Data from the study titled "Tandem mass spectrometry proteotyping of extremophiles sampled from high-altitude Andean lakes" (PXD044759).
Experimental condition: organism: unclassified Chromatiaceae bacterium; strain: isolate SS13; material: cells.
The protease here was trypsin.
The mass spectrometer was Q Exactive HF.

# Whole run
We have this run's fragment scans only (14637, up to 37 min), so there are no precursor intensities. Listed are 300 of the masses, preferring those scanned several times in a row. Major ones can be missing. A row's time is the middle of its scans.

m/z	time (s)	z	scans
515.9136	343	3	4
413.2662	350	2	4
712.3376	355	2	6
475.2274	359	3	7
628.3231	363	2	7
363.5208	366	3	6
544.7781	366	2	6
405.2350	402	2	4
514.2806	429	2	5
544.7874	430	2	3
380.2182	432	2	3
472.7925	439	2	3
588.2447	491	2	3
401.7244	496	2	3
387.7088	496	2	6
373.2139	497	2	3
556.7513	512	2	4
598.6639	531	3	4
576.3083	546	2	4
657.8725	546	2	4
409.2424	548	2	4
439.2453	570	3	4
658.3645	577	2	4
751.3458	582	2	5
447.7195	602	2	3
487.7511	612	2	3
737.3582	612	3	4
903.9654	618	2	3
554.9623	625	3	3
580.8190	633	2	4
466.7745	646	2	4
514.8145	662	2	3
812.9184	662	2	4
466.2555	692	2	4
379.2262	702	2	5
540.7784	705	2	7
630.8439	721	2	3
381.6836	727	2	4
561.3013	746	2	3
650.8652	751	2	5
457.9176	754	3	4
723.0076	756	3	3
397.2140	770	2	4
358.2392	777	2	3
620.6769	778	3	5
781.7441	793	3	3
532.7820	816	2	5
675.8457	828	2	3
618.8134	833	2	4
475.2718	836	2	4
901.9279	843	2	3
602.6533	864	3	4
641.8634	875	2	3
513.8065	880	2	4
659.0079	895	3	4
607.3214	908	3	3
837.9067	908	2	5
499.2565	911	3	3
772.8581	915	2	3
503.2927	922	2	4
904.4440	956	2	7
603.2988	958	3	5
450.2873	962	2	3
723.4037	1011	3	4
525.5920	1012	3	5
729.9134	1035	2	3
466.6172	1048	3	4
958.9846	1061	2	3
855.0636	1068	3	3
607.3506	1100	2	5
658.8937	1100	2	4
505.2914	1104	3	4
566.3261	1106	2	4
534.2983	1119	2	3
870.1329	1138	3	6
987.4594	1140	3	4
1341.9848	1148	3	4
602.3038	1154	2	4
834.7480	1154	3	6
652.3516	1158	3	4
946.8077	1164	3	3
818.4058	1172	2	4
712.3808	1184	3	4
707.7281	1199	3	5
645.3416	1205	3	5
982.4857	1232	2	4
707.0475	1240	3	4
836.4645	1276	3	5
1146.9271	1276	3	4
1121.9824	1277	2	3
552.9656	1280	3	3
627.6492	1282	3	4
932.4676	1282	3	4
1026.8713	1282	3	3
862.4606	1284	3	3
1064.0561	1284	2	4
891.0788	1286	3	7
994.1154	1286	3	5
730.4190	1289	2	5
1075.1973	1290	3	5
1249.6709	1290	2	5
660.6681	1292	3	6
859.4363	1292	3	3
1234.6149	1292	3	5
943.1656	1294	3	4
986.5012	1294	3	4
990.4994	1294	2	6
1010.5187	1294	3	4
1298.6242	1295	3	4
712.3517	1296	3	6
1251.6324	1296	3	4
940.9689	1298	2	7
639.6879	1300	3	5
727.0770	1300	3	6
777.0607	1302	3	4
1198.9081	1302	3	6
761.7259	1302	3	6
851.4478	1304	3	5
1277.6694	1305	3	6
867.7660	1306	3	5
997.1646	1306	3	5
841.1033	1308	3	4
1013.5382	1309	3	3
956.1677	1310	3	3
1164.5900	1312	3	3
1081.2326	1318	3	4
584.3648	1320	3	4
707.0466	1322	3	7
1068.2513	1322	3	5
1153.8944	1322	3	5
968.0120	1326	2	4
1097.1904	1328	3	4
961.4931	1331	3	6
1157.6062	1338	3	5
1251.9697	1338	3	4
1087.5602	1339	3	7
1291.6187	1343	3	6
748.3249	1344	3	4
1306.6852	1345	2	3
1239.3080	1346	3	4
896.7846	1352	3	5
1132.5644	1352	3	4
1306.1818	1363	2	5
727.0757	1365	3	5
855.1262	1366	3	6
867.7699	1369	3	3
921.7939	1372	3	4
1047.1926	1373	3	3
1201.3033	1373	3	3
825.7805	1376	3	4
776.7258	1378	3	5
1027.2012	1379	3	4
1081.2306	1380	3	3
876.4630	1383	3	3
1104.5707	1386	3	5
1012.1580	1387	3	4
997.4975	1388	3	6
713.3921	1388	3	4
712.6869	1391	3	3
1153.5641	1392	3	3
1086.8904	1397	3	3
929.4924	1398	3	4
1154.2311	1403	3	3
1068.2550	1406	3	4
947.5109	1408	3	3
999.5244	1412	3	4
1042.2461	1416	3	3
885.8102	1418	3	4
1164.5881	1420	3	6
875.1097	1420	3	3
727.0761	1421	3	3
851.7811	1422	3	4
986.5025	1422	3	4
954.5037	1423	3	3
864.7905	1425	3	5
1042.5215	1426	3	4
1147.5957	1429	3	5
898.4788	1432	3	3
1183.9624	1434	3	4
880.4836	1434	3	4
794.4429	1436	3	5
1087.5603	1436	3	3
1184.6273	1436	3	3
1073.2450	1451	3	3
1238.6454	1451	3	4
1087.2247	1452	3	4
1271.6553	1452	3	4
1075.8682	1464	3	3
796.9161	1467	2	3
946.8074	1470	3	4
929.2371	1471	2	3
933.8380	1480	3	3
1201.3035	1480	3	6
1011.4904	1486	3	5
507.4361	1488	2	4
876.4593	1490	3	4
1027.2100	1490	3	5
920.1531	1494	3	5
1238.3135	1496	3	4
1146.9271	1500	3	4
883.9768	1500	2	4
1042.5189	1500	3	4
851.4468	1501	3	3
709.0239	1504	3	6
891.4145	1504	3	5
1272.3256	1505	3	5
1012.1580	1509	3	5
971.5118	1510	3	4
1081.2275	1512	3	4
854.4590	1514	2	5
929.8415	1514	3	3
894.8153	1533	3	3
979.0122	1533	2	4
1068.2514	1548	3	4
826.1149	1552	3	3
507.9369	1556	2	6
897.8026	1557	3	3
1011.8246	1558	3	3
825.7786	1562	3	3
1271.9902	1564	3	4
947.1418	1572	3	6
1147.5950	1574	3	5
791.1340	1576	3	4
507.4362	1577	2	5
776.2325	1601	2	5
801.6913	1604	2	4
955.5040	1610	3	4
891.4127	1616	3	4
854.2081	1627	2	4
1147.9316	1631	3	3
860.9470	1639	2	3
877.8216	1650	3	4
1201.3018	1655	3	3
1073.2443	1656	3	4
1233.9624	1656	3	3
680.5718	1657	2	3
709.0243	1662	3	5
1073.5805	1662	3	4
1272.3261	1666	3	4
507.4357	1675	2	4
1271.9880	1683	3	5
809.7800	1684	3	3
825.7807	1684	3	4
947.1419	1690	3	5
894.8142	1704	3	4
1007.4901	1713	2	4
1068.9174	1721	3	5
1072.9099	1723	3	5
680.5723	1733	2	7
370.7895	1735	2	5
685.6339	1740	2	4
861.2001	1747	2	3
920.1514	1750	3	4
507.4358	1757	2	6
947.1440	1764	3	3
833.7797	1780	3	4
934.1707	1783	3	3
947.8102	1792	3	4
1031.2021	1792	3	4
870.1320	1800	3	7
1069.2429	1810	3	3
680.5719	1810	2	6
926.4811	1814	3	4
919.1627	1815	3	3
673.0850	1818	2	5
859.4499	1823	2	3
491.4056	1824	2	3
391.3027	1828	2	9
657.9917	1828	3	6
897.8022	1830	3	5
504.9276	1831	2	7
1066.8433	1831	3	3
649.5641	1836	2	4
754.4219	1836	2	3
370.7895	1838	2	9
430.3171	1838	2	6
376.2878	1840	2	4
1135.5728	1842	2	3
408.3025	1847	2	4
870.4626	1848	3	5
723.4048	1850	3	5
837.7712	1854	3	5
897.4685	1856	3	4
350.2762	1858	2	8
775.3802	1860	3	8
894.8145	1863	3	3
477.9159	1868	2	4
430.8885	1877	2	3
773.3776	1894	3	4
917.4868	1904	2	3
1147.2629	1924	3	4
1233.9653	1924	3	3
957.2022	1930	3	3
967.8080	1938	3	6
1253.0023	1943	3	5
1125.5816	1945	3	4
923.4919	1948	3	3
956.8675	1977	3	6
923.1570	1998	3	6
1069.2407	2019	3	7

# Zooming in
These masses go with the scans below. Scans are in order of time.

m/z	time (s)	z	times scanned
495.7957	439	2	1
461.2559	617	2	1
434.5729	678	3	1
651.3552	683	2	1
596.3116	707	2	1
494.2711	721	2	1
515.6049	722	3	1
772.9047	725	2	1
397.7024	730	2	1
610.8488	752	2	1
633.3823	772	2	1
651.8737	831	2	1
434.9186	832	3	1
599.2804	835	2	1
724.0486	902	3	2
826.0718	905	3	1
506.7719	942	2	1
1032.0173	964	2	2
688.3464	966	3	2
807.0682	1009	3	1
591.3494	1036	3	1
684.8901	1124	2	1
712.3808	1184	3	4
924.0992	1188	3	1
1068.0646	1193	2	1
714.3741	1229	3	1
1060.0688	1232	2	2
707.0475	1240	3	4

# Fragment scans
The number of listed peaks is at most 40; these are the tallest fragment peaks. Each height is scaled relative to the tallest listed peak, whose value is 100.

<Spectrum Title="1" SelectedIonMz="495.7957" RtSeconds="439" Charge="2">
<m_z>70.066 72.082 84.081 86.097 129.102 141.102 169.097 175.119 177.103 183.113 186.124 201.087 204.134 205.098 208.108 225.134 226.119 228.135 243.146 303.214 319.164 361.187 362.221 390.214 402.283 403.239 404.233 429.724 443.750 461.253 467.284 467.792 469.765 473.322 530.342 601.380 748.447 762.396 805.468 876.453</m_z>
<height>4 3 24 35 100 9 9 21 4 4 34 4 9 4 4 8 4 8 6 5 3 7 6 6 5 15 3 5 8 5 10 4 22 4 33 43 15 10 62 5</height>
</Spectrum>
Best hit: GKGFAGAVKR 99%
Peak identities: 72.082 (V immonium); 84.081 (K-NH3 immonium); 169.097 (b2-NH3+); 175.119 (y1+); 177.103 (internal GF-CO); 186.124 (b2+); 205.098 (internal GF); 225.134 (b3-H2O+); 226.119 (b3-NH3+); 228.135 (internal GAV); 243.146 (b3+); 303.214 (y2+); 362.221 (a4+); 390.214 (b4+); 402.283 (y3+); 403.239 (y8++); 404.233 (internal KGFA); 461.253 (b5+); 467.284 (y9++); 473.322 (y4+); 530.342 (y5+); 601.380 (y6+); 748.447 (y7+); 805.468 (y8+)

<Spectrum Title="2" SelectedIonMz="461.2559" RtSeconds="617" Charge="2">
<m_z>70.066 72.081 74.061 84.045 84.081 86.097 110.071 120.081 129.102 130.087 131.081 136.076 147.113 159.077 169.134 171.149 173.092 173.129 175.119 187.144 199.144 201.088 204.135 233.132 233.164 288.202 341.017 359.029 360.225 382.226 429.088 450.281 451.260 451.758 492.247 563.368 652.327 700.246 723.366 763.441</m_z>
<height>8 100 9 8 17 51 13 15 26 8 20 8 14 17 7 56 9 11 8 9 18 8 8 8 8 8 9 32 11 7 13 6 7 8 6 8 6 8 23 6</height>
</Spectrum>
Best hit: VVAYEGVGK 99%
Peak identities: 72.081 (V immonium); 84.045 (E-H2O immonium); 84.081 (K-NH3 immonium); 129.102 (y1-H2O+); 130.087 (y1-NH3+); 136.076 (Y immonium); 147.113 (y1+); 171.149 (a2+); 199.144 (b2+); 204.135 (y2+); 360.225 (y4+); 652.327 (y6+); 723.366 (y7+)

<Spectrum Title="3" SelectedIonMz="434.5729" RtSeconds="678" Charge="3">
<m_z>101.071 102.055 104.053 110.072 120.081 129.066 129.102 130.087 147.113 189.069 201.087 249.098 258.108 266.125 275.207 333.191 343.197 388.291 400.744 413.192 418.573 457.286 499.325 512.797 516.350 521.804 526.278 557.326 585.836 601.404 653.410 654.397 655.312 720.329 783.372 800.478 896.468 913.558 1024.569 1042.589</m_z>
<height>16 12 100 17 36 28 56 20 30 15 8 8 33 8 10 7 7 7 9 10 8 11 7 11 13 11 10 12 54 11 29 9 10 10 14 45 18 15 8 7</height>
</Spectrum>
Best hit: MGAEIFHQLKK 99%
Peak identities: 101.071 (Q immonium); 102.055 (E immonium); 104.053 (M immonium); 110.072 (H immonium); 120.081 (F immonium); 129.066 (internal GA); 129.102 (y1-H2O+); 130.087 (y1-NH3+); 147.113 (y1+); 189.069 (b2+); 201.087 (internal AE); 258.108 (internal GAE); 266.125 (internal HQ); 275.207 (y2+); 388.291 (y3+); 400.744 (y6++); 413.192 (internal FHQ); 457.286 (y7++); 499.325 (y4-NH3+); 512.797 (y8-H2O++); 516.350 (y4+); 521.804 (y8++); 526.278 (internal IFHQ); 557.326 (y9++); 585.836 (y10++); 653.410 (y5+); 800.478 (y6+); 913.558 (y7+)

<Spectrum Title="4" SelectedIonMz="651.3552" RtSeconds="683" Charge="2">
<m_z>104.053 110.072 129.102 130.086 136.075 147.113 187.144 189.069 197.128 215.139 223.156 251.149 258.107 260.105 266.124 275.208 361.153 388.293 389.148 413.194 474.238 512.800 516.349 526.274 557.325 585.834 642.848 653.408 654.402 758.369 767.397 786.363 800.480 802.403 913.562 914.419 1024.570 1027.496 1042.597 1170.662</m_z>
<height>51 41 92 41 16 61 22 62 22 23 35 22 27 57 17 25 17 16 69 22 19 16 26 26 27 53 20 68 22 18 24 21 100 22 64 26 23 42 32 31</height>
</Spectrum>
Same neutral mass as scan 3, in a different charge state and at about the same time. Shared peaks include scan 3's y2+, y3+, y4+, y5+, y6+, y7+, y9++ and y10++.
Best hit: MGAEIFHQLKK 99%
Peak identities: 104.053 (M immonium); 110.072 (H immonium); 129.102 (y1-H2O+); 130.086 (y1-NH3+); 147.113 (y1+); 189.069 (b2+); 258.107 (internal GAE); 260.105 (b3+); 266.124 (internal HQ); 275.208 (y2+); 361.153 (a4+); 388.293 (y3+); 389.148 (b4+); 413.194 (internal FHQ); 512.800 (y8-H2O++); 516.349 (y4+); 526.274 (internal IFHQ); 557.325 (y9++); 585.834 (y10++); 642.848 (precursor-NH3++); 653.408 (y5+); 758.369 (a7+); 786.363 (b7+); 800.480 (y6+); 913.562 (y7+); 914.419 (b8+); 1027.496 (b9+); 1042.597 (y8+); 1170.662 (y10+)

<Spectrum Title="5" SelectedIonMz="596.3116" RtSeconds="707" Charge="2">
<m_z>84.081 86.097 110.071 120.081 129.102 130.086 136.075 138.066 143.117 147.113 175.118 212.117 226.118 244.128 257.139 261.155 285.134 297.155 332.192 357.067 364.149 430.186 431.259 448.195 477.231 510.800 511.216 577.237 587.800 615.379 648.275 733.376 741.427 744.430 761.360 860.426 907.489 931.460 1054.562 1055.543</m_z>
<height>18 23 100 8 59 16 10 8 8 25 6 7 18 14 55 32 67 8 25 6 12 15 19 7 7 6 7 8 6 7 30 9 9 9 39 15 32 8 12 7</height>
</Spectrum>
Best hit: HFYDAIIANK 99%
Peak identities: 84.081 (K-NH3 immonium); 86.097 (L/I immonium); 110.071 (H immonium); 120.081 (F immonium); 129.102 (y1-H2O+); 130.086 (y1-NH3+); 136.075 (Y immonium); 147.113 (y1+); 244.128 (y2-NH3+); 257.139 (a2+); 261.155 (y2+); 285.134 (b2+); 332.192 (y3+); 430.186 (b3-H2O+); 448.195 (b3+); 587.800 (precursor-NH3++); 744.430 (y7+); 860.426 (b7+); 907.489 (y8+); 931.460 (b8+); 1054.562 (y9+)

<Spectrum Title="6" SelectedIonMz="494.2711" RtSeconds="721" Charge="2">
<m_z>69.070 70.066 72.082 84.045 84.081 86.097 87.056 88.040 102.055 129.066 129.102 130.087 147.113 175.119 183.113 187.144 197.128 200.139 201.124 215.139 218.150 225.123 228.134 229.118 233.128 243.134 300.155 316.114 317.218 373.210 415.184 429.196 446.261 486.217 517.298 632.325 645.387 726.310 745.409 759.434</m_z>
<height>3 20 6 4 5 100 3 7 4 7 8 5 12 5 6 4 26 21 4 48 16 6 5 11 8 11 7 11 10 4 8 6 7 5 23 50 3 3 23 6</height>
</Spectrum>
Best hit: EIIDAEVAK 99%
Peak identities: 72.082 (V immonium); 84.045 (E-H2O immonium); 84.081 (K-NH3 immonium); 86.097 (L/I immonium); 88.040 (D immonium); 102.055 (a1+); 129.102 (y1-H2O+); 130.087 (y1-NH3+); 147.113 (y1+); 200.139 (y2-H2O+); 201.124 (y2-NH3+); 215.139 (a2+); 218.150 (y2+); 225.123 (b2-H2O+); 229.118 (internal ID); 243.134 (b2+); 300.155 (internal IDA); 316.114 (internal DAE); 317.218 (y3+); 373.210 (y7++); 415.184 (internal DAEV); 429.196 (internal IDAE); 446.261 (y4+); 517.298 (y5+); 632.325 (y6+); 745.409 (y7+)

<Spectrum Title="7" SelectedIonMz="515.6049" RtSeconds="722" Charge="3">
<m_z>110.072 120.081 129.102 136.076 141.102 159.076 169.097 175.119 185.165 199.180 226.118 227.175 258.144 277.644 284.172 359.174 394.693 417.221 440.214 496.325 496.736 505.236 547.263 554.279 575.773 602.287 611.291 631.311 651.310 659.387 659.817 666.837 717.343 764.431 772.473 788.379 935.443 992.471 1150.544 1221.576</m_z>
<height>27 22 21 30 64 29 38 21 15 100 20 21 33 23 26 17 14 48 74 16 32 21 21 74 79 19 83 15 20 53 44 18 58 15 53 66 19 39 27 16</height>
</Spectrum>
Best hit: LIPAGTGFAYHQNR 99%
Peak identities: 110.072 (H immonium); 120.081 (F immonium); 136.076 (Y immonium); 141.102 (internal PA-CO); 159.076 (internal GT); 169.097 (internal PA); 175.119 (y1+); 199.180 (a2+); 226.118 (internal PAG); 227.175 (b2+); 277.644 (y4++); 359.174 (y5++); 394.693 (y6++); 417.221 (y3+); 440.214 (y12+++); 496.736 (y8++); 547.263 (y9++); 554.279 (y4+); 575.773 (y10++); 602.287 (y11-H2O++); 611.291 (y11++); 651.310 (y12-NH3++); 659.817 (y12++); 717.343 (y5+); 788.379 (y6+); 935.443 (y7+); 992.471 (y8+); 1150.544 (y10+); 1221.576 (y11+)

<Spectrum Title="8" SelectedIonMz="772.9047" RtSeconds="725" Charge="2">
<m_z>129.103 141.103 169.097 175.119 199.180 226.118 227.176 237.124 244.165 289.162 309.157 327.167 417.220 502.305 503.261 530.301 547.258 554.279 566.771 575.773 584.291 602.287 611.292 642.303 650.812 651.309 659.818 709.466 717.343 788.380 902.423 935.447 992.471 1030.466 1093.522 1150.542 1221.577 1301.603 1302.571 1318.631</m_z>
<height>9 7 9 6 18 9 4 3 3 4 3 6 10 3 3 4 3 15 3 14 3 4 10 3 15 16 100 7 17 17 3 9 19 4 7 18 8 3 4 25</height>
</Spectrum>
The same neutral mass as scan 7, at another charge and at about the same time. Recurring here: that scan's y7+, y8+, y9++, y10+, y10++, y11+, y11++ and y12++.
Best hit: LIPAGTGFAYHQNR 99%
Peak identities: 141.103 (internal PA-CO); 169.097 (internal PA); 175.119 (y1+); 199.180 (a2+); 226.118 (internal PAG); 227.176 (b2+); 289.162 (y2+); 327.167 (internal PAGT); 417.220 (y3+); 547.258 (y9++); 554.279 (y4+); 566.771 (y10-H2O++); 575.773 (y10++); 602.287 (y11-H2O++); 611.292 (y11++); 650.812 (y12-H2O++); 651.309 (y12-NH3++); 659.818 (y12++); 717.343 (y5+); 788.380 (y6+); 935.447 (y7+); 992.471 (y8+); 1093.522 (y9+); 1150.542 (y10+); 1221.577 (y11+); 1301.603 (y12-NH3+); 1318.631 (y12+)

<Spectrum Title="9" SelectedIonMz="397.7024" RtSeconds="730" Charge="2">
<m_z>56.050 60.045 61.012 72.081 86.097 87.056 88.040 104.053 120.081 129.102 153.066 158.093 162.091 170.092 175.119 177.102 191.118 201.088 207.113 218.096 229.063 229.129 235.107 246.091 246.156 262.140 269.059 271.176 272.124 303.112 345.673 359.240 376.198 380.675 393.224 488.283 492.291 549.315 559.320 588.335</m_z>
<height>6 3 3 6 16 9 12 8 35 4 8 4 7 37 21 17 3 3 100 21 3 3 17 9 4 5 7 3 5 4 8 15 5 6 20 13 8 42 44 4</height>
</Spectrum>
Best hit: NMGVFAR 90%
Peak identities: 72.081 (V immonium); 87.056 (a1+); 104.053 (M immonium); 120.081 (F immonium); 158.093 (y1-NH3+); 175.119 (y1+); 218.096 (a2+); 229.063 (b2-NH3+); 229.129 (y2-NH3+); 246.091 (b2+); 246.156 (y2+); 303.112 (b3+); 376.198 (y3-NH3+); 393.224 (y3+); 492.291 (y4+); 549.315 (y5+)

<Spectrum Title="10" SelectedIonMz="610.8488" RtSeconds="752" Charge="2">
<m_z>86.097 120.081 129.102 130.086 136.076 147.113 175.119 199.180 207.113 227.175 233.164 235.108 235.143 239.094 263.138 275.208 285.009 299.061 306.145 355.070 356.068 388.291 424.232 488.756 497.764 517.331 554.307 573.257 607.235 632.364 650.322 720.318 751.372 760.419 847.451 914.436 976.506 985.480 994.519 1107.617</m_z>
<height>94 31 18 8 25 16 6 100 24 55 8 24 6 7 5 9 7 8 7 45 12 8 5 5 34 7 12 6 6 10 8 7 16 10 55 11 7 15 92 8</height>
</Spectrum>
Best hit: LLFSQDEIKK 99%
Peak identities: 86.097 (L/I immonium); 120.081 (F immonium); 129.102 (y1-H2O+); 130.086 (y1-NH3+); 147.113 (y1+); 199.180 (a2+); 207.113 (internal FS-CO); 227.175 (b2+); 235.108 (internal FS); 275.208 (y2+); 388.291 (y3+); 424.232 (y7++); 488.756 (y8-H2O++); 497.764 (y8++); 517.331 (y4+); 554.307 (y9++); 632.364 (y5+); 760.419 (y6+); 847.451 (y7+); 976.506 (y8-H2O+); 994.519 (y8+)

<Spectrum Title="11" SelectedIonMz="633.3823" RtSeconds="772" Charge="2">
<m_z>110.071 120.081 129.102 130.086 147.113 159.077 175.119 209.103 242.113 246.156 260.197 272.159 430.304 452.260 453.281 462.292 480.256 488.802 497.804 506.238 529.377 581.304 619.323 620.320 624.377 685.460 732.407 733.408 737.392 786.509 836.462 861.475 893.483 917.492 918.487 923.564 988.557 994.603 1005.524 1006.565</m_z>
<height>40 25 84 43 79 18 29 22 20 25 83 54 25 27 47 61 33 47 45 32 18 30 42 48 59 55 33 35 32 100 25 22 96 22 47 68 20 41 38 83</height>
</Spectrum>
Best hit: TGIAHTGVVGILK 99%
Peak identities: 110.071 (H immonium); 129.102 (y1-H2O+); 130.086 (y1-NH3+); 147.113 (y1+); 159.077 (b2+); 209.103 (internal AH); 260.197 (y2+); 272.159 (b3+); 430.304 (y4+); 452.260 (a5+); 453.281 (y9-H2O++); 462.292 (y9++); 480.256 (b5+); 488.802 (y10-H2O++); 497.804 (y10++); 529.377 (y5+); 581.304 (b6+); 620.320 (b7-H2O+); 624.377 (precursor-H2O++); 685.460 (y7+); 737.392 (b8+); 786.509 (y8+); 836.462 (b9+); 893.483 (b10+); 923.564 (y9+); 988.557 (b11-H2O+); 994.603 (y10+); 1006.565 (b11+)

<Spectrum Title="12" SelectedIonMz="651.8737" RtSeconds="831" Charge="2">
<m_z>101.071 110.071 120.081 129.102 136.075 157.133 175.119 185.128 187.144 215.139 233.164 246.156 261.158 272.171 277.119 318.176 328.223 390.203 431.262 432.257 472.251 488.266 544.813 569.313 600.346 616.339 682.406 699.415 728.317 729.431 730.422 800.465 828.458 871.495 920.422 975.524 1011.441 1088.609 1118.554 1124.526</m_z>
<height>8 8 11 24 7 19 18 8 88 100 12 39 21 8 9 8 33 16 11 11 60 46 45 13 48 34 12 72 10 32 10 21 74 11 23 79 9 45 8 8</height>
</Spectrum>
Best hit: TLLFEVKPEAR 99%
Peak identities: 120.081 (F immonium); 175.119 (y1+); 187.144 (a2+); 215.139 (b2+); 233.164 (internal LF-CO); 246.156 (y2+); 261.158 (internal LF); 277.119 (internal FE); 328.223 (b3+); 390.203 (internal LFE); 472.251 (y4+); 488.266 (y8++); 544.813 (y9++); 600.346 (y5+); 699.415 (y6+); 828.458 (y7+); 975.524 (y8+); 1088.609 (y9+)

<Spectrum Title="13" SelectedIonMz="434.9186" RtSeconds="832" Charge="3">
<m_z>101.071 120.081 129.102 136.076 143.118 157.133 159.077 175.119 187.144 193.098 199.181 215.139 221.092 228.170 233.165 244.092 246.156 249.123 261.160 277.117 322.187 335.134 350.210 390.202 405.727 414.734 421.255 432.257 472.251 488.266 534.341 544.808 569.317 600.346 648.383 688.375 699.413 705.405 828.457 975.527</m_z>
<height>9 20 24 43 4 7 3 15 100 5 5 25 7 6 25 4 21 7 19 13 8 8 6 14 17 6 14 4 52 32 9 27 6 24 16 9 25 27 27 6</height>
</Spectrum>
The same neutral mass as scan 12, at another charge and at about the same time. Shared peaks include that scan's y2+, y4+, y5+, y6+, y7+, y8+, y8++ and y9++.
Best hit: TLLFEVKPEAR 99%
Peak identities: 120.081 (F immonium); 175.119 (y1+); 187.144 (a2+); 215.139 (b2+); 228.170 (internal VK); 233.165 (internal LF-CO); 246.156 (y2+); 249.123 (internal FE-CO); 261.160 (internal LF); 277.117 (internal FE); 350.210 (y6++); 390.202 (internal LFE); 405.727 (y7-H2O++); 414.734 (y7++); 472.251 (y4+); 488.266 (y8++); 544.808 (y9++); 600.346 (y5+); 699.413 (y6+); 828.457 (y7+); 975.527 (y8+)

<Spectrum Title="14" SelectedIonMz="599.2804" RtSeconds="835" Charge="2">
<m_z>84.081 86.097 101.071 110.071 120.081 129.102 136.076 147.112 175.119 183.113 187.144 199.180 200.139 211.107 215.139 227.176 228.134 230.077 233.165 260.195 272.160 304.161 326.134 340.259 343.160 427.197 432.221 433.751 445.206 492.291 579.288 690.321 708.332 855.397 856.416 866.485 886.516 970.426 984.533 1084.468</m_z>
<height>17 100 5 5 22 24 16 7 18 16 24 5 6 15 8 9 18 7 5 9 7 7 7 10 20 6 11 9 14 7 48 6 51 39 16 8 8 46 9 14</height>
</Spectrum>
Best hit: LNDFEFQER 99%
Peak identities: 86.097 (L/I immonium); 101.071 (Q immonium); 120.081 (F immonium); 175.119 (y1+); 200.139 (a2+); 211.107 (b2-NH3+); 228.134 (b2+); 230.077 (internal ND); 304.161 (y2+); 326.134 (b3-NH3+); 343.160 (b3+); 432.221 (y3+); 579.288 (y4+); 690.321 (y5-H2O+); 708.332 (y5+); 855.397 (y6+); 970.426 (y7+); 1084.468 (y8+)

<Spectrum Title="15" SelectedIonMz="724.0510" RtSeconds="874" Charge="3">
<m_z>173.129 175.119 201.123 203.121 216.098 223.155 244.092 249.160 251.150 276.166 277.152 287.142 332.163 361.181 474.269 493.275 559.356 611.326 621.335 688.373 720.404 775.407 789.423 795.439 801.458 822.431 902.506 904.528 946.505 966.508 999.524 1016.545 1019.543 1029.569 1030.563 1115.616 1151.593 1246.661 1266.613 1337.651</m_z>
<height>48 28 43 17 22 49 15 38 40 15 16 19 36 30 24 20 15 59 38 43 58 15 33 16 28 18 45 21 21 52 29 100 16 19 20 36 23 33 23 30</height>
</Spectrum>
Best hit: HIEIQVLADGQGNAIHLGER 99%
Peak identities: 175.119 (y1+); 223.155 (a2+); 244.092 (internal ADG); 251.150 (b2+); 361.181 (y3+); 474.269 (y4+); 493.275 (b4+); 611.326 (y5+); 621.335 (b5+); 720.404 (b6+); 775.407 (y15++); 795.439 (y7+); 904.528 (b8+); 966.508 (y9+); 1019.543 (b9+); 1151.593 (y11+); 1266.613 (y12+); 1337.651 (y13+)

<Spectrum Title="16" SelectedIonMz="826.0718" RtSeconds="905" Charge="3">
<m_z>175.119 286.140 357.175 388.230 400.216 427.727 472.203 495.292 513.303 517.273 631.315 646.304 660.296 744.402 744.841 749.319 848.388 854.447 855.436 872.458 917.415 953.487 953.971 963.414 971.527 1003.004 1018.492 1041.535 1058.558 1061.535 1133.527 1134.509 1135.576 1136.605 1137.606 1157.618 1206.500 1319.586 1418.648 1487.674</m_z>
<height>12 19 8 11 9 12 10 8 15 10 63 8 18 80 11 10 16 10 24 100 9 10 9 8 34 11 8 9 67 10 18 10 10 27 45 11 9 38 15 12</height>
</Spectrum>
Best hit: LGDADVGRFSDGEVSVQINENVR 99%
Peak identities: 175.119 (y1+); 286.140 (b3+); 357.175 (b4+); 388.230 (y3+); 427.727 (y7-H2O++); 472.203 (b5+); 517.273 (y4+); 631.315 (y5+); 660.296 (b13++); 744.402 (y6+); 854.447 (y7-H2O+); 855.436 (y7-NH3+); 872.458 (y7+); 971.527 (y8+); 1003.004 (y18++); 1018.492 (b10+); 1041.535 (y9-NH3+); 1058.558 (y9+); 1133.527 (b11+); 1157.618 (y10+); 1319.586 (b13+); 1418.648 (b14+); 1487.674 (b15-H2O+)

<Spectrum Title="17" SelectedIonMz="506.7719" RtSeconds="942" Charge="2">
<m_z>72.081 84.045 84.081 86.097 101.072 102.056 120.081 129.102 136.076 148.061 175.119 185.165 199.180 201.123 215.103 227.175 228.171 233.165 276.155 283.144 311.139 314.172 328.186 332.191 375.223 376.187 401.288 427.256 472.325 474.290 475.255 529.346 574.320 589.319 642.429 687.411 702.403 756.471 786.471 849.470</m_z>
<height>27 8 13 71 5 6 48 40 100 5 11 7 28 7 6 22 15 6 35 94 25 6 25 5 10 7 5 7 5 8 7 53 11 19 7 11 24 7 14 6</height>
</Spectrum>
Best hit: YFIDVVKE 99%
Peak identities: 72.081 (V immonium); 84.045 (E-H2O immonium); 84.081 (K-NH3 immonium); 86.097 (L/I immonium); 102.056 (E immonium); 120.081 (F immonium); 136.076 (Y immonium); 148.061 (y1+); 215.103 (internal DV); 228.171 (internal VK); 276.155 (y2+); 283.144 (a2+); 311.139 (b2+); 314.172 (internal DVV); 328.186 (internal IDV); 375.223 (y3+); 376.187 (internal FID); 427.256 (internal IDVV); 474.290 (y4+); 475.255 (internal FIDV); 589.319 (y5+); 702.403 (y6+); 849.470 (y7+)
Probably mixed in: AGENIGALLR (2+, m/z 507.29): 175.119 (y1+); 401.288 (y3+); 472.325 (y4+); 529.346 (y5+); 642.429 (y6+); 756.471 (y7+)

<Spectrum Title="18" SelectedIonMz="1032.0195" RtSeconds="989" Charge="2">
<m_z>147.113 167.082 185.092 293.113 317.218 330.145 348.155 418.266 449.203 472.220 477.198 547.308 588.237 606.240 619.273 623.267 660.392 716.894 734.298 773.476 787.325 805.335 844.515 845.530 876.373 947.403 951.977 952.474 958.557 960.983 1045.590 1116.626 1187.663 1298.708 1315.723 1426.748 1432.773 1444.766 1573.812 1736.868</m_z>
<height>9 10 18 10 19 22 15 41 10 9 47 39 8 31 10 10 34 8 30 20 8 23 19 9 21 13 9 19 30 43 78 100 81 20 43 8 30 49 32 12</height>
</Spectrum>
Best hit: AAPSYEEQAASNALLETGIK 99%
Peak identities: 147.113 (y1+); 167.082 (internal PS-H2O); 185.092 (internal PS); 293.113 (internal YE); 317.218 (y3+); 330.145 (internal PSY-H2O); 348.155 (internal PSY); 418.266 (y4+); 472.220 (b5-H2O+); 477.198 (internal PSYE); 547.308 (y5+); 606.240 (internal PSYEE); 619.273 (b6+); 660.392 (y6+); 734.298 (internal PSYEEQ); 773.476 (y7+); 844.515 (y8+); 876.373 (b8+); 947.403 (b9+); 951.977 (y18-H2O++); 952.474 (y18-NH3++); 958.557 (y9+); 960.983 (y18++); 1045.590 (y10+); 1116.626 (y11+); 1187.663 (y12+); 1315.723 (y13+); 1426.748 (y14-H2O+); 1444.766 (y14+); 1573.812 (y15+); 1736.868 (y16+)

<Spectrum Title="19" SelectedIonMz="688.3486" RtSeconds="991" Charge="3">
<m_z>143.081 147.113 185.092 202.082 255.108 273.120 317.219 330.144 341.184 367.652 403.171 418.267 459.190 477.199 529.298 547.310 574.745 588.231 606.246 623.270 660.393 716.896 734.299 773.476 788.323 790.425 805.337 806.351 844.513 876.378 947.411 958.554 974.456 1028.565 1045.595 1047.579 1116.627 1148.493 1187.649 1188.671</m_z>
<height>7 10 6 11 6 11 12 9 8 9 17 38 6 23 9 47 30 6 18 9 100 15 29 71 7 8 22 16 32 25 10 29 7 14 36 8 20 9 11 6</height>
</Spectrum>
Same neutral mass as scan 18, at another charge and at about the same time. Recurring here: that scan's y5+, y6+, y7+, y8+, y9+, y10+, y11+ and y12+.
Best hit: AAPSYEEQAASNALLETGIK 99%
Peak identities: 143.081 (b2+); 147.113 (y1+); 185.092 (internal PS); 202.082 (internal SN); 255.108 (internal ASN-H2O); 273.120 (internal ASN); 317.219 (y3+); 418.267 (y4+); 477.199 (internal PSYE); 529.298 (y5-H2O+); 547.310 (y5+); 660.393 (y6+); 734.299 (internal PSYEEQ); 773.476 (y7+); 844.513 (y8+); 876.378 (b8+); 947.411 (b9+); 958.554 (y9+); 1028.565 (y10-NH3+); 1045.595 (y10+); 1116.627 (y11+); 1187.649 (y12+)

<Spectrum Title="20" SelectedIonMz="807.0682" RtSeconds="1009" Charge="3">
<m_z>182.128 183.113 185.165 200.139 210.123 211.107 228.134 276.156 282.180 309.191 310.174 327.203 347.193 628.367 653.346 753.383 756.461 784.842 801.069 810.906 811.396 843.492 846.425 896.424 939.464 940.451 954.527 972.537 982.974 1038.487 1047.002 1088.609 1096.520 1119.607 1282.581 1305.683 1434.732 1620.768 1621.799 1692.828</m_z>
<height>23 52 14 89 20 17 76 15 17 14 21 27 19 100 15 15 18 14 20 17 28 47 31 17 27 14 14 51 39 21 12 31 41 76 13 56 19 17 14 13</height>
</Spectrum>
Best hit: no peptide assigned

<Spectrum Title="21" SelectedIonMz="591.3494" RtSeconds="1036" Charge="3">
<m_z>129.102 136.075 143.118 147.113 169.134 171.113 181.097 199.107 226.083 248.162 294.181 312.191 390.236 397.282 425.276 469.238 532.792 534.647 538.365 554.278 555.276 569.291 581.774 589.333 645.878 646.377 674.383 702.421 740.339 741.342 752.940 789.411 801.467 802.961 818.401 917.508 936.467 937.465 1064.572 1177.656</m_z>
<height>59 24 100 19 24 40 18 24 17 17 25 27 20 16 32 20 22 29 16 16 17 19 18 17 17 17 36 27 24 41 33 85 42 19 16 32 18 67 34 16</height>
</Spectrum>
Best hit: GIPTLLLFKDGQVAATK 85% / other 15%
Peak identities: 129.102 (y1-H2O+); 143.118 (a2+); 147.113 (y1+); 171.113 (b2+); 181.097 (internal PT-H2O); 199.107 (internal PT); 248.162 (y2+); 294.181 (internal IPT-H2O); 312.191 (internal IPT); 390.236 (y4+); 425.276 (internal IPTL); 532.792 (y10++); 534.647 (y15+++); 589.333 (y11++); 645.878 (y12++); 646.377 (y12++ iso1); 674.383 (y7+); 702.421 (y13++); 752.940 (y14++); 789.411 (y8+); 801.467 (y15++); 917.508 (y9+); 1064.572 (y10+); 1177.656 (y11+)

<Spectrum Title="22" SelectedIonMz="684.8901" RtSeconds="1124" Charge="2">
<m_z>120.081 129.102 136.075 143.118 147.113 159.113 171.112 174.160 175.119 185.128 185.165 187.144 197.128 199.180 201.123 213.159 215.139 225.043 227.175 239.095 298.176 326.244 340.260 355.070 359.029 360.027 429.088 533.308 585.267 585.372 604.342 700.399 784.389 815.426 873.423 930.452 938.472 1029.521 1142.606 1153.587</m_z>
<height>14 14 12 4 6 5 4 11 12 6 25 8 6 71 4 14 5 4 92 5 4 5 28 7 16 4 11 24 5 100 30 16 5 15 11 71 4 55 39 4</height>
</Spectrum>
Best hit: LLLVDDDPSLLR 50% / ILIVDDDPSLLR 50%
I/L variants: identical fragment masses.
Peak identities for the leading candidate: 175.119 (y1+); 185.165 (internal LV-CO); 199.180 (a2+); 201.123 (internal SL); 213.159 (internal LV); 227.175 (b2+); 298.176 (internal PSL); 326.244 (internal LLV); 340.260 (b3+); 585.372 (y5+); 700.399 (y6+); 815.426 (y7+); 930.452 (y8+); 1029.521 (y9+); 1142.606 (y10+)

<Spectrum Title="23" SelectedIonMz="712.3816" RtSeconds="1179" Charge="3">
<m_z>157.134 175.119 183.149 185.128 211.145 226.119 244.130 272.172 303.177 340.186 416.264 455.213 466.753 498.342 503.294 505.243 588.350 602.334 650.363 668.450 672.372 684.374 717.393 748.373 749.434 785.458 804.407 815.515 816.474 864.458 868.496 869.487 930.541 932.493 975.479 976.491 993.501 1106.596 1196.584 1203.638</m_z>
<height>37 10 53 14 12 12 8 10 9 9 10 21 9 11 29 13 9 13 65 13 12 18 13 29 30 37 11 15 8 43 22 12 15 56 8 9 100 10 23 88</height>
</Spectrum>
Best hit: AIDKPFIM(+15.99)PIEDVFSIAGR 99%
Peak identities: 157.134 (a2+); 175.119 (y1+); 183.149 (internal PI-CO); 185.128 (b2+); 211.145 (internal PI); 244.130 (internal DK); 303.177 (y3+); 340.186 (internal PIE); 416.264 (y4+); 455.213 (internal PIED); 466.753 (b8++); 503.294 (y5+); 650.363 (y6+); 672.372 (b6+); 749.434 (y7+); 785.458 (b7+); 864.458 (y8+); 868.496 (b8-CH4SO+); 932.493 (b8+); 975.479 (y9-H2O+); 976.491 (y9-H2O+ iso1); 993.501 (y9+); 1106.596 (y10+); 1203.638 (y11+)

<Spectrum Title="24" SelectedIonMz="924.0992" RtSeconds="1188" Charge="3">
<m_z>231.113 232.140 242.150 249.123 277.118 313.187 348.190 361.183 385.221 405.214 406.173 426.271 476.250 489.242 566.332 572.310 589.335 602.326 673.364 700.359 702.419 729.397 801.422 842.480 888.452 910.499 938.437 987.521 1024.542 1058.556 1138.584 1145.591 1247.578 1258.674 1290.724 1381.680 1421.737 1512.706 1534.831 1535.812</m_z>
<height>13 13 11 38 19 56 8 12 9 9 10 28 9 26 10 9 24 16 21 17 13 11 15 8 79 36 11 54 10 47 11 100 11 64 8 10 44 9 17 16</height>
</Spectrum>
Best hit: EFFGSSQLSQFMDQNNPLSEVTHK 90%
Peak identities: 249.123 (a2+); 277.118 (b2+); 385.221 (y3+); 406.173 (b3-H2O+); 700.359 (y6+); 910.499 (y8+); 1024.542 (y9+); 1138.584 (y10+); 1247.578 (y22++); 1381.680 (y12+); 1512.706 (y13+)

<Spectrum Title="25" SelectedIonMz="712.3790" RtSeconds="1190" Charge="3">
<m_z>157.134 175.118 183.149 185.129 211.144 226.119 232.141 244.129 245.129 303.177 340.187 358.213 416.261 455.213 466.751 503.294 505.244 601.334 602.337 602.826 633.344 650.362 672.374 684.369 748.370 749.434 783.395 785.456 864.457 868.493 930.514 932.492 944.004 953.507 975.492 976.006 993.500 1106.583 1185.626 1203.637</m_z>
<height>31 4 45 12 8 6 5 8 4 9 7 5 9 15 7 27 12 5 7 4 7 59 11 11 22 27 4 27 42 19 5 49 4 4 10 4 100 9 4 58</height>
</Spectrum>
Same precursor as scan 23 and at about the same time. The peaks in common include scan 23's y4+, y5+, y6+, y7+, y8+, y9+, y10+ and y11+.
Best hit: AIDKPFIM(+15.99)PIEDVFSIAGR 99%
Peak identities: 157.134 (a2+); 175.118 (y1+); 183.149 (internal PI-CO); 185.129 (b2+); 211.144 (internal PI); 232.141 (y2+); 244.129 (internal DK); 245.129 (internal PF); 303.177 (y3+); 340.187 (internal PIE); 358.213 (internal PFI); 416.261 (y4+); 455.213 (internal PIED); 466.751 (b8++); 503.294 (y5+); 505.244 (internal PFIM(+15.99)); 650.362 (y6+); 672.374 (b6+); 749.434 (y7+); 785.456 (b7+); 864.457 (y8+); 868.493 (b8-CH4SO+); 932.492 (b8+); 944.004 (y17-CH4SO++); 975.492 (y9-H2O+); 976.006 (y17++); 993.500 (y9+); 1106.583 (y10+); 1185.626 (y11-H2O+); 1203.637 (y11+)

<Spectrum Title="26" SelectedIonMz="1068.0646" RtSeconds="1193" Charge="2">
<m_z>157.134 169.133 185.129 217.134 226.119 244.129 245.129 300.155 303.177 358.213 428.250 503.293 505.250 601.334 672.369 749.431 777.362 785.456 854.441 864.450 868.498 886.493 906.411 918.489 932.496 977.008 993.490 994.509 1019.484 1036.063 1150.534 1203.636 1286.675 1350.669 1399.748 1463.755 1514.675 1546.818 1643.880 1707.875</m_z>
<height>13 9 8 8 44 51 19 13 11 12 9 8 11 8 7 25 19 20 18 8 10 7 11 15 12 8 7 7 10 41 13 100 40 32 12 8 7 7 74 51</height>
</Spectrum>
The same neutral mass as scan 25, in a different charge state and at about the same time. Recurring here: that scan's b6+, b7+, b8+, y3+, y5+, y7+, y8+ and y11+.
Best hit: AIDKPFIM(+15.99)PIEDVFSIAGR 99%
Peak identities: 157.134 (a2+); 185.129 (b2+); 217.134 (internal PF-CO); 244.129 (internal DK); 245.129 (internal PF); 300.155 (b3+); 303.177 (y3+); 358.213 (internal PFI); 428.250 (b4+); 503.293 (y5+); 505.250 (internal PFIM(+15.99)); 672.369 (b6+); 749.431 (y7+); 785.456 (b7+); 854.441 (y15++); 864.450 (y8+); 886.493 (y16-CH4SO++); 918.489 (y16++); 932.496 (b8+); 1036.063 (precursor-CH4SO++); 1203.636 (y11+); 1286.675 (y12-CH4SO+); 1350.669 (y12+); 1399.748 (y13-CH4SO+); 1463.755 (y13+); 1546.818 (y14-CH4SO+); 1643.880 (y15-CH4SO+); 1707.875 (y15+)

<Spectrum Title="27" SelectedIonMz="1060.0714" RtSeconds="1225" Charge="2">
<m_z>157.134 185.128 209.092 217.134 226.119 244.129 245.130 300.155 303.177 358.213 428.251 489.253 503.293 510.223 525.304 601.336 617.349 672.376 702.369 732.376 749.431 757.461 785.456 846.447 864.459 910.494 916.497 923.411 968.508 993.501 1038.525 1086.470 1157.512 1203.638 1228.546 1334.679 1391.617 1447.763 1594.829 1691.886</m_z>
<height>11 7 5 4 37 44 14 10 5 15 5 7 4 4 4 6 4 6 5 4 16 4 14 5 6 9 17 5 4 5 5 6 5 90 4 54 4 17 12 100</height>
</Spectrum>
Compared with scan 26, the neutral mass is about 15.99 Da lighter. Recurring here: that scan's b4+, b6+, b7+, y3+, y5+, y7+, y8+ and y11+. Shifted by that mass, divided by the ion's charge: scan 26's b8+ to 916.497, y12+ to 1334.679, y13+ to 1447.763, y15+ to 1691.886, y15++ to 846.447.
Best hit: AIDKPFIMPIEDVFSIAGR 99%
Peak identities: 157.134 (a2+); 185.128 (b2+); 217.134 (internal PF-CO); 244.129 (internal DK); 245.130 (internal PF); 300.155 (b3+); 303.177 (y3+); 358.213 (internal PFI); 428.251 (b4+); 489.253 (internal PFIM); 503.293 (y5+); 525.304 (b5+); 672.376 (b6+); 749.431 (y7+); 757.461 (a7+); 785.456 (b7+); 846.447 (y15++); 864.459 (y8+); 910.494 (y16++); 916.497 (b8+); 993.501 (y9+); 1203.638 (y11+); 1334.679 (y12+); 1447.763 (y13+); 1594.829 (y14+); 1691.886 (y15+)

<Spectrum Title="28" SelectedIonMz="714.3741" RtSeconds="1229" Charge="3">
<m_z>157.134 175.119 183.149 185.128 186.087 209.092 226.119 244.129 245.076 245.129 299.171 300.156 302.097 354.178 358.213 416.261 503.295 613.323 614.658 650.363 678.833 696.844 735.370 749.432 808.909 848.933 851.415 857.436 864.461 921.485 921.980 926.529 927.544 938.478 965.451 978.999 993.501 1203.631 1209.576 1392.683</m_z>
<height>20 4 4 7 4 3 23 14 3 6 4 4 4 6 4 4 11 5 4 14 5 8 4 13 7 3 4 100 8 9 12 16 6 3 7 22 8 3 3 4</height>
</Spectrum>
Best hit: no peptide assigned

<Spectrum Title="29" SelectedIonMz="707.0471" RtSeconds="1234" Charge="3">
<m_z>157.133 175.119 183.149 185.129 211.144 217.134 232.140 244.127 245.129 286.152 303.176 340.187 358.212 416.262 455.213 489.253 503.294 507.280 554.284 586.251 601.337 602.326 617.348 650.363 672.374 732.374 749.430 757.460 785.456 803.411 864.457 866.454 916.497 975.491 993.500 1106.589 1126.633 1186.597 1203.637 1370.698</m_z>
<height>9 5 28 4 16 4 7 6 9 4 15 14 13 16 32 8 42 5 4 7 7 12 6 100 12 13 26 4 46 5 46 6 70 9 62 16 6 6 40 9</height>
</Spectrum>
The same neutral mass as scan 27, in a different charge state and at about the same time. Shared peaks include scan 27's b7+, b8+, y3+, y5+, y7+, y8+, y9+ and y11+.
Best hit: AIDKPFIMPIEDVFSIAGR 99%
Peak identities: 157.133 (a2+); 175.119 (y1+); 183.149 (internal PI-CO); 185.129 (b2+); 211.144 (internal PI); 217.134 (internal PF-CO); 232.140 (y2+); 244.127 (internal DK); 245.129 (internal PF); 286.152 (y3-NH3+); 303.176 (y3+); 340.187 (internal PIE); 358.212 (internal PFI); 416.262 (y4+); 455.213 (internal PIED); 489.253 (internal PFIM); 503.294 (y5+); 507.280 (b9++); 554.284 (internal PIEDV); 602.326 (y11++); 650.363 (y6+); 672.374 (b6+); 749.430 (y7+); 757.460 (a7+); 785.456 (b7+); 864.457 (y8+); 916.497 (b8+); 975.491 (y9-H2O+); 993.500 (y9+); 1106.589 (y10+); 1126.633 (b10+); 1203.637 (y11+); 1370.698 (b12+)

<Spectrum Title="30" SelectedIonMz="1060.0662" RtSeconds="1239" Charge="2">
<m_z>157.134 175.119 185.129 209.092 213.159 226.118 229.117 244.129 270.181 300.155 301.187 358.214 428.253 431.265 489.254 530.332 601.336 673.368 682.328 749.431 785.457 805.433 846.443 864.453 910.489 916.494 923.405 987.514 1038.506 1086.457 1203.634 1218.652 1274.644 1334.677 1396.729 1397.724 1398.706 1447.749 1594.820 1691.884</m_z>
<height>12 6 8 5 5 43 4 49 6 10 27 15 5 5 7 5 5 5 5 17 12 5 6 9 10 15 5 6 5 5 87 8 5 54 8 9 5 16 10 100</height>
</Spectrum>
The same neutral mass as scan 29, in a different charge state and at about the same time. The peaks in common include that scan's b2+, b7+, b8+, y1+, y7+, y8+ and y11+.
Best hit: AIDKPFIMPIEDVFSIAGR 99%
Peak identities: 157.134 (a2+); 175.119 (y1+); 185.129 (b2+); 229.117 (internal ID); 244.129 (internal DK); 300.155 (b3+); 358.214 (internal PFI); 428.253 (b4+); 489.254 (internal PFIM); 749.431 (y7+); 785.457 (b7+); 846.443 (y15++); 864.453 (y8+); 910.489 (y16++); 916.494 (b8+); 1203.634 (y11+); 1334.677 (y12+); 1447.749 (y13+); 1594.820 (y14+); 1691.884 (y15+)

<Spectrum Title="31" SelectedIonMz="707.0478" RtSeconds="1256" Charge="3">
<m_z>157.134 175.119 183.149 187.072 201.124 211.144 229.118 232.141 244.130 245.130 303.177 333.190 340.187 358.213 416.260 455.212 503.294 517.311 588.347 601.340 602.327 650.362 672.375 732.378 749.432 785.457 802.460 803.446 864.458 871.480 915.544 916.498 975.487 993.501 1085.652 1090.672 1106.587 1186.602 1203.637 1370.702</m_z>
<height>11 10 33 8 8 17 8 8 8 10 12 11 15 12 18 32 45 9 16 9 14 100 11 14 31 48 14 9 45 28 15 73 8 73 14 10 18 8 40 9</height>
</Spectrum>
The same precursor as scan 29 and at about the same time. Shared peaks include scan 29's y5+, y6+, y7+, y8+, y9+, y10+, y11+ and y11++.
Best hit: AIDKPFIMPIEDVFSIAGR 99%
Peak identities: 157.134 (a2+); 175.119 (y1+); 183.149 (internal PI-CO); 201.124 (internal SI); 211.144 (internal PI); 229.118 (internal ID); 232.141 (y2+); 244.130 (internal DK); 245.130 (internal PF); 303.177 (y3+); 340.187 (internal PIE); 358.213 (internal PFI); 416.260 (y4+); 455.212 (internal PIED); 503.294 (y5+); 602.327 (y11++); 650.362 (y6+); 672.375 (b6+); 749.432 (y7+); 785.457 (b7+); 864.458 (y8+); 916.498 (b8+); 975.487 (y9-H2O+); 993.501 (y9+); 1106.587 (y10+); 1186.602 (y11-NH3+); 1203.637 (y11+); 1370.702 (b12+)

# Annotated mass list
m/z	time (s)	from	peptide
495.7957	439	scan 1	GKGFAGAVKR
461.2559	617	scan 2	VVAYEGVGK
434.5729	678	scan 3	MGAEIFHQLKK
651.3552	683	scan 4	MGAEIFHQLKK
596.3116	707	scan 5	HFYDAIIANK
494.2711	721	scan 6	EIIDAEVAK
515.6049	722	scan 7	LIPAGTGFAYHQNR
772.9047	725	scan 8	LIPAGTGFAYHQNR
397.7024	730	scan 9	NMGVFAR
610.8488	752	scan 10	LLFSQDEIKK
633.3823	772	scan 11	TGIAHTGVVGILK
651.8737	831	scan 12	TLLFEVKPEAR
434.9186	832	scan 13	TLLFEVKPEAR
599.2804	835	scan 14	LNDFEFQER
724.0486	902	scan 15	HIEIQVLADGQGNAIHLGER
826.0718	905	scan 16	LGDADVGRFSDGEVSVQINENVR
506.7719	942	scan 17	YFIDVVKE
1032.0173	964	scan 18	AAPSYEEQAASNALLETGIK
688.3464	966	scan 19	AAPSYEEQAASNALLETGIK
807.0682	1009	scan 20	unknown
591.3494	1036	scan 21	GIPTLLLFKDGQVAATK
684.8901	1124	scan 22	LLLVDDDPSLLR (I or L uncertain)
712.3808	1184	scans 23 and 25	AIDKPFIM(+15.99)PIEDVFSIAGR
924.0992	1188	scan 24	EFFGSSQLSQFMDQNNPLSEVTHK
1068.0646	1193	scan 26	AIDKPFIM(+15.99)PIEDVFSIAGR
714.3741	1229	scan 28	unknown
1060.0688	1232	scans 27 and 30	AIDKPFIMPIEDVFSIAGR
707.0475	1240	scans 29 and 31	AIDKPFIMPIEDVFSIAGR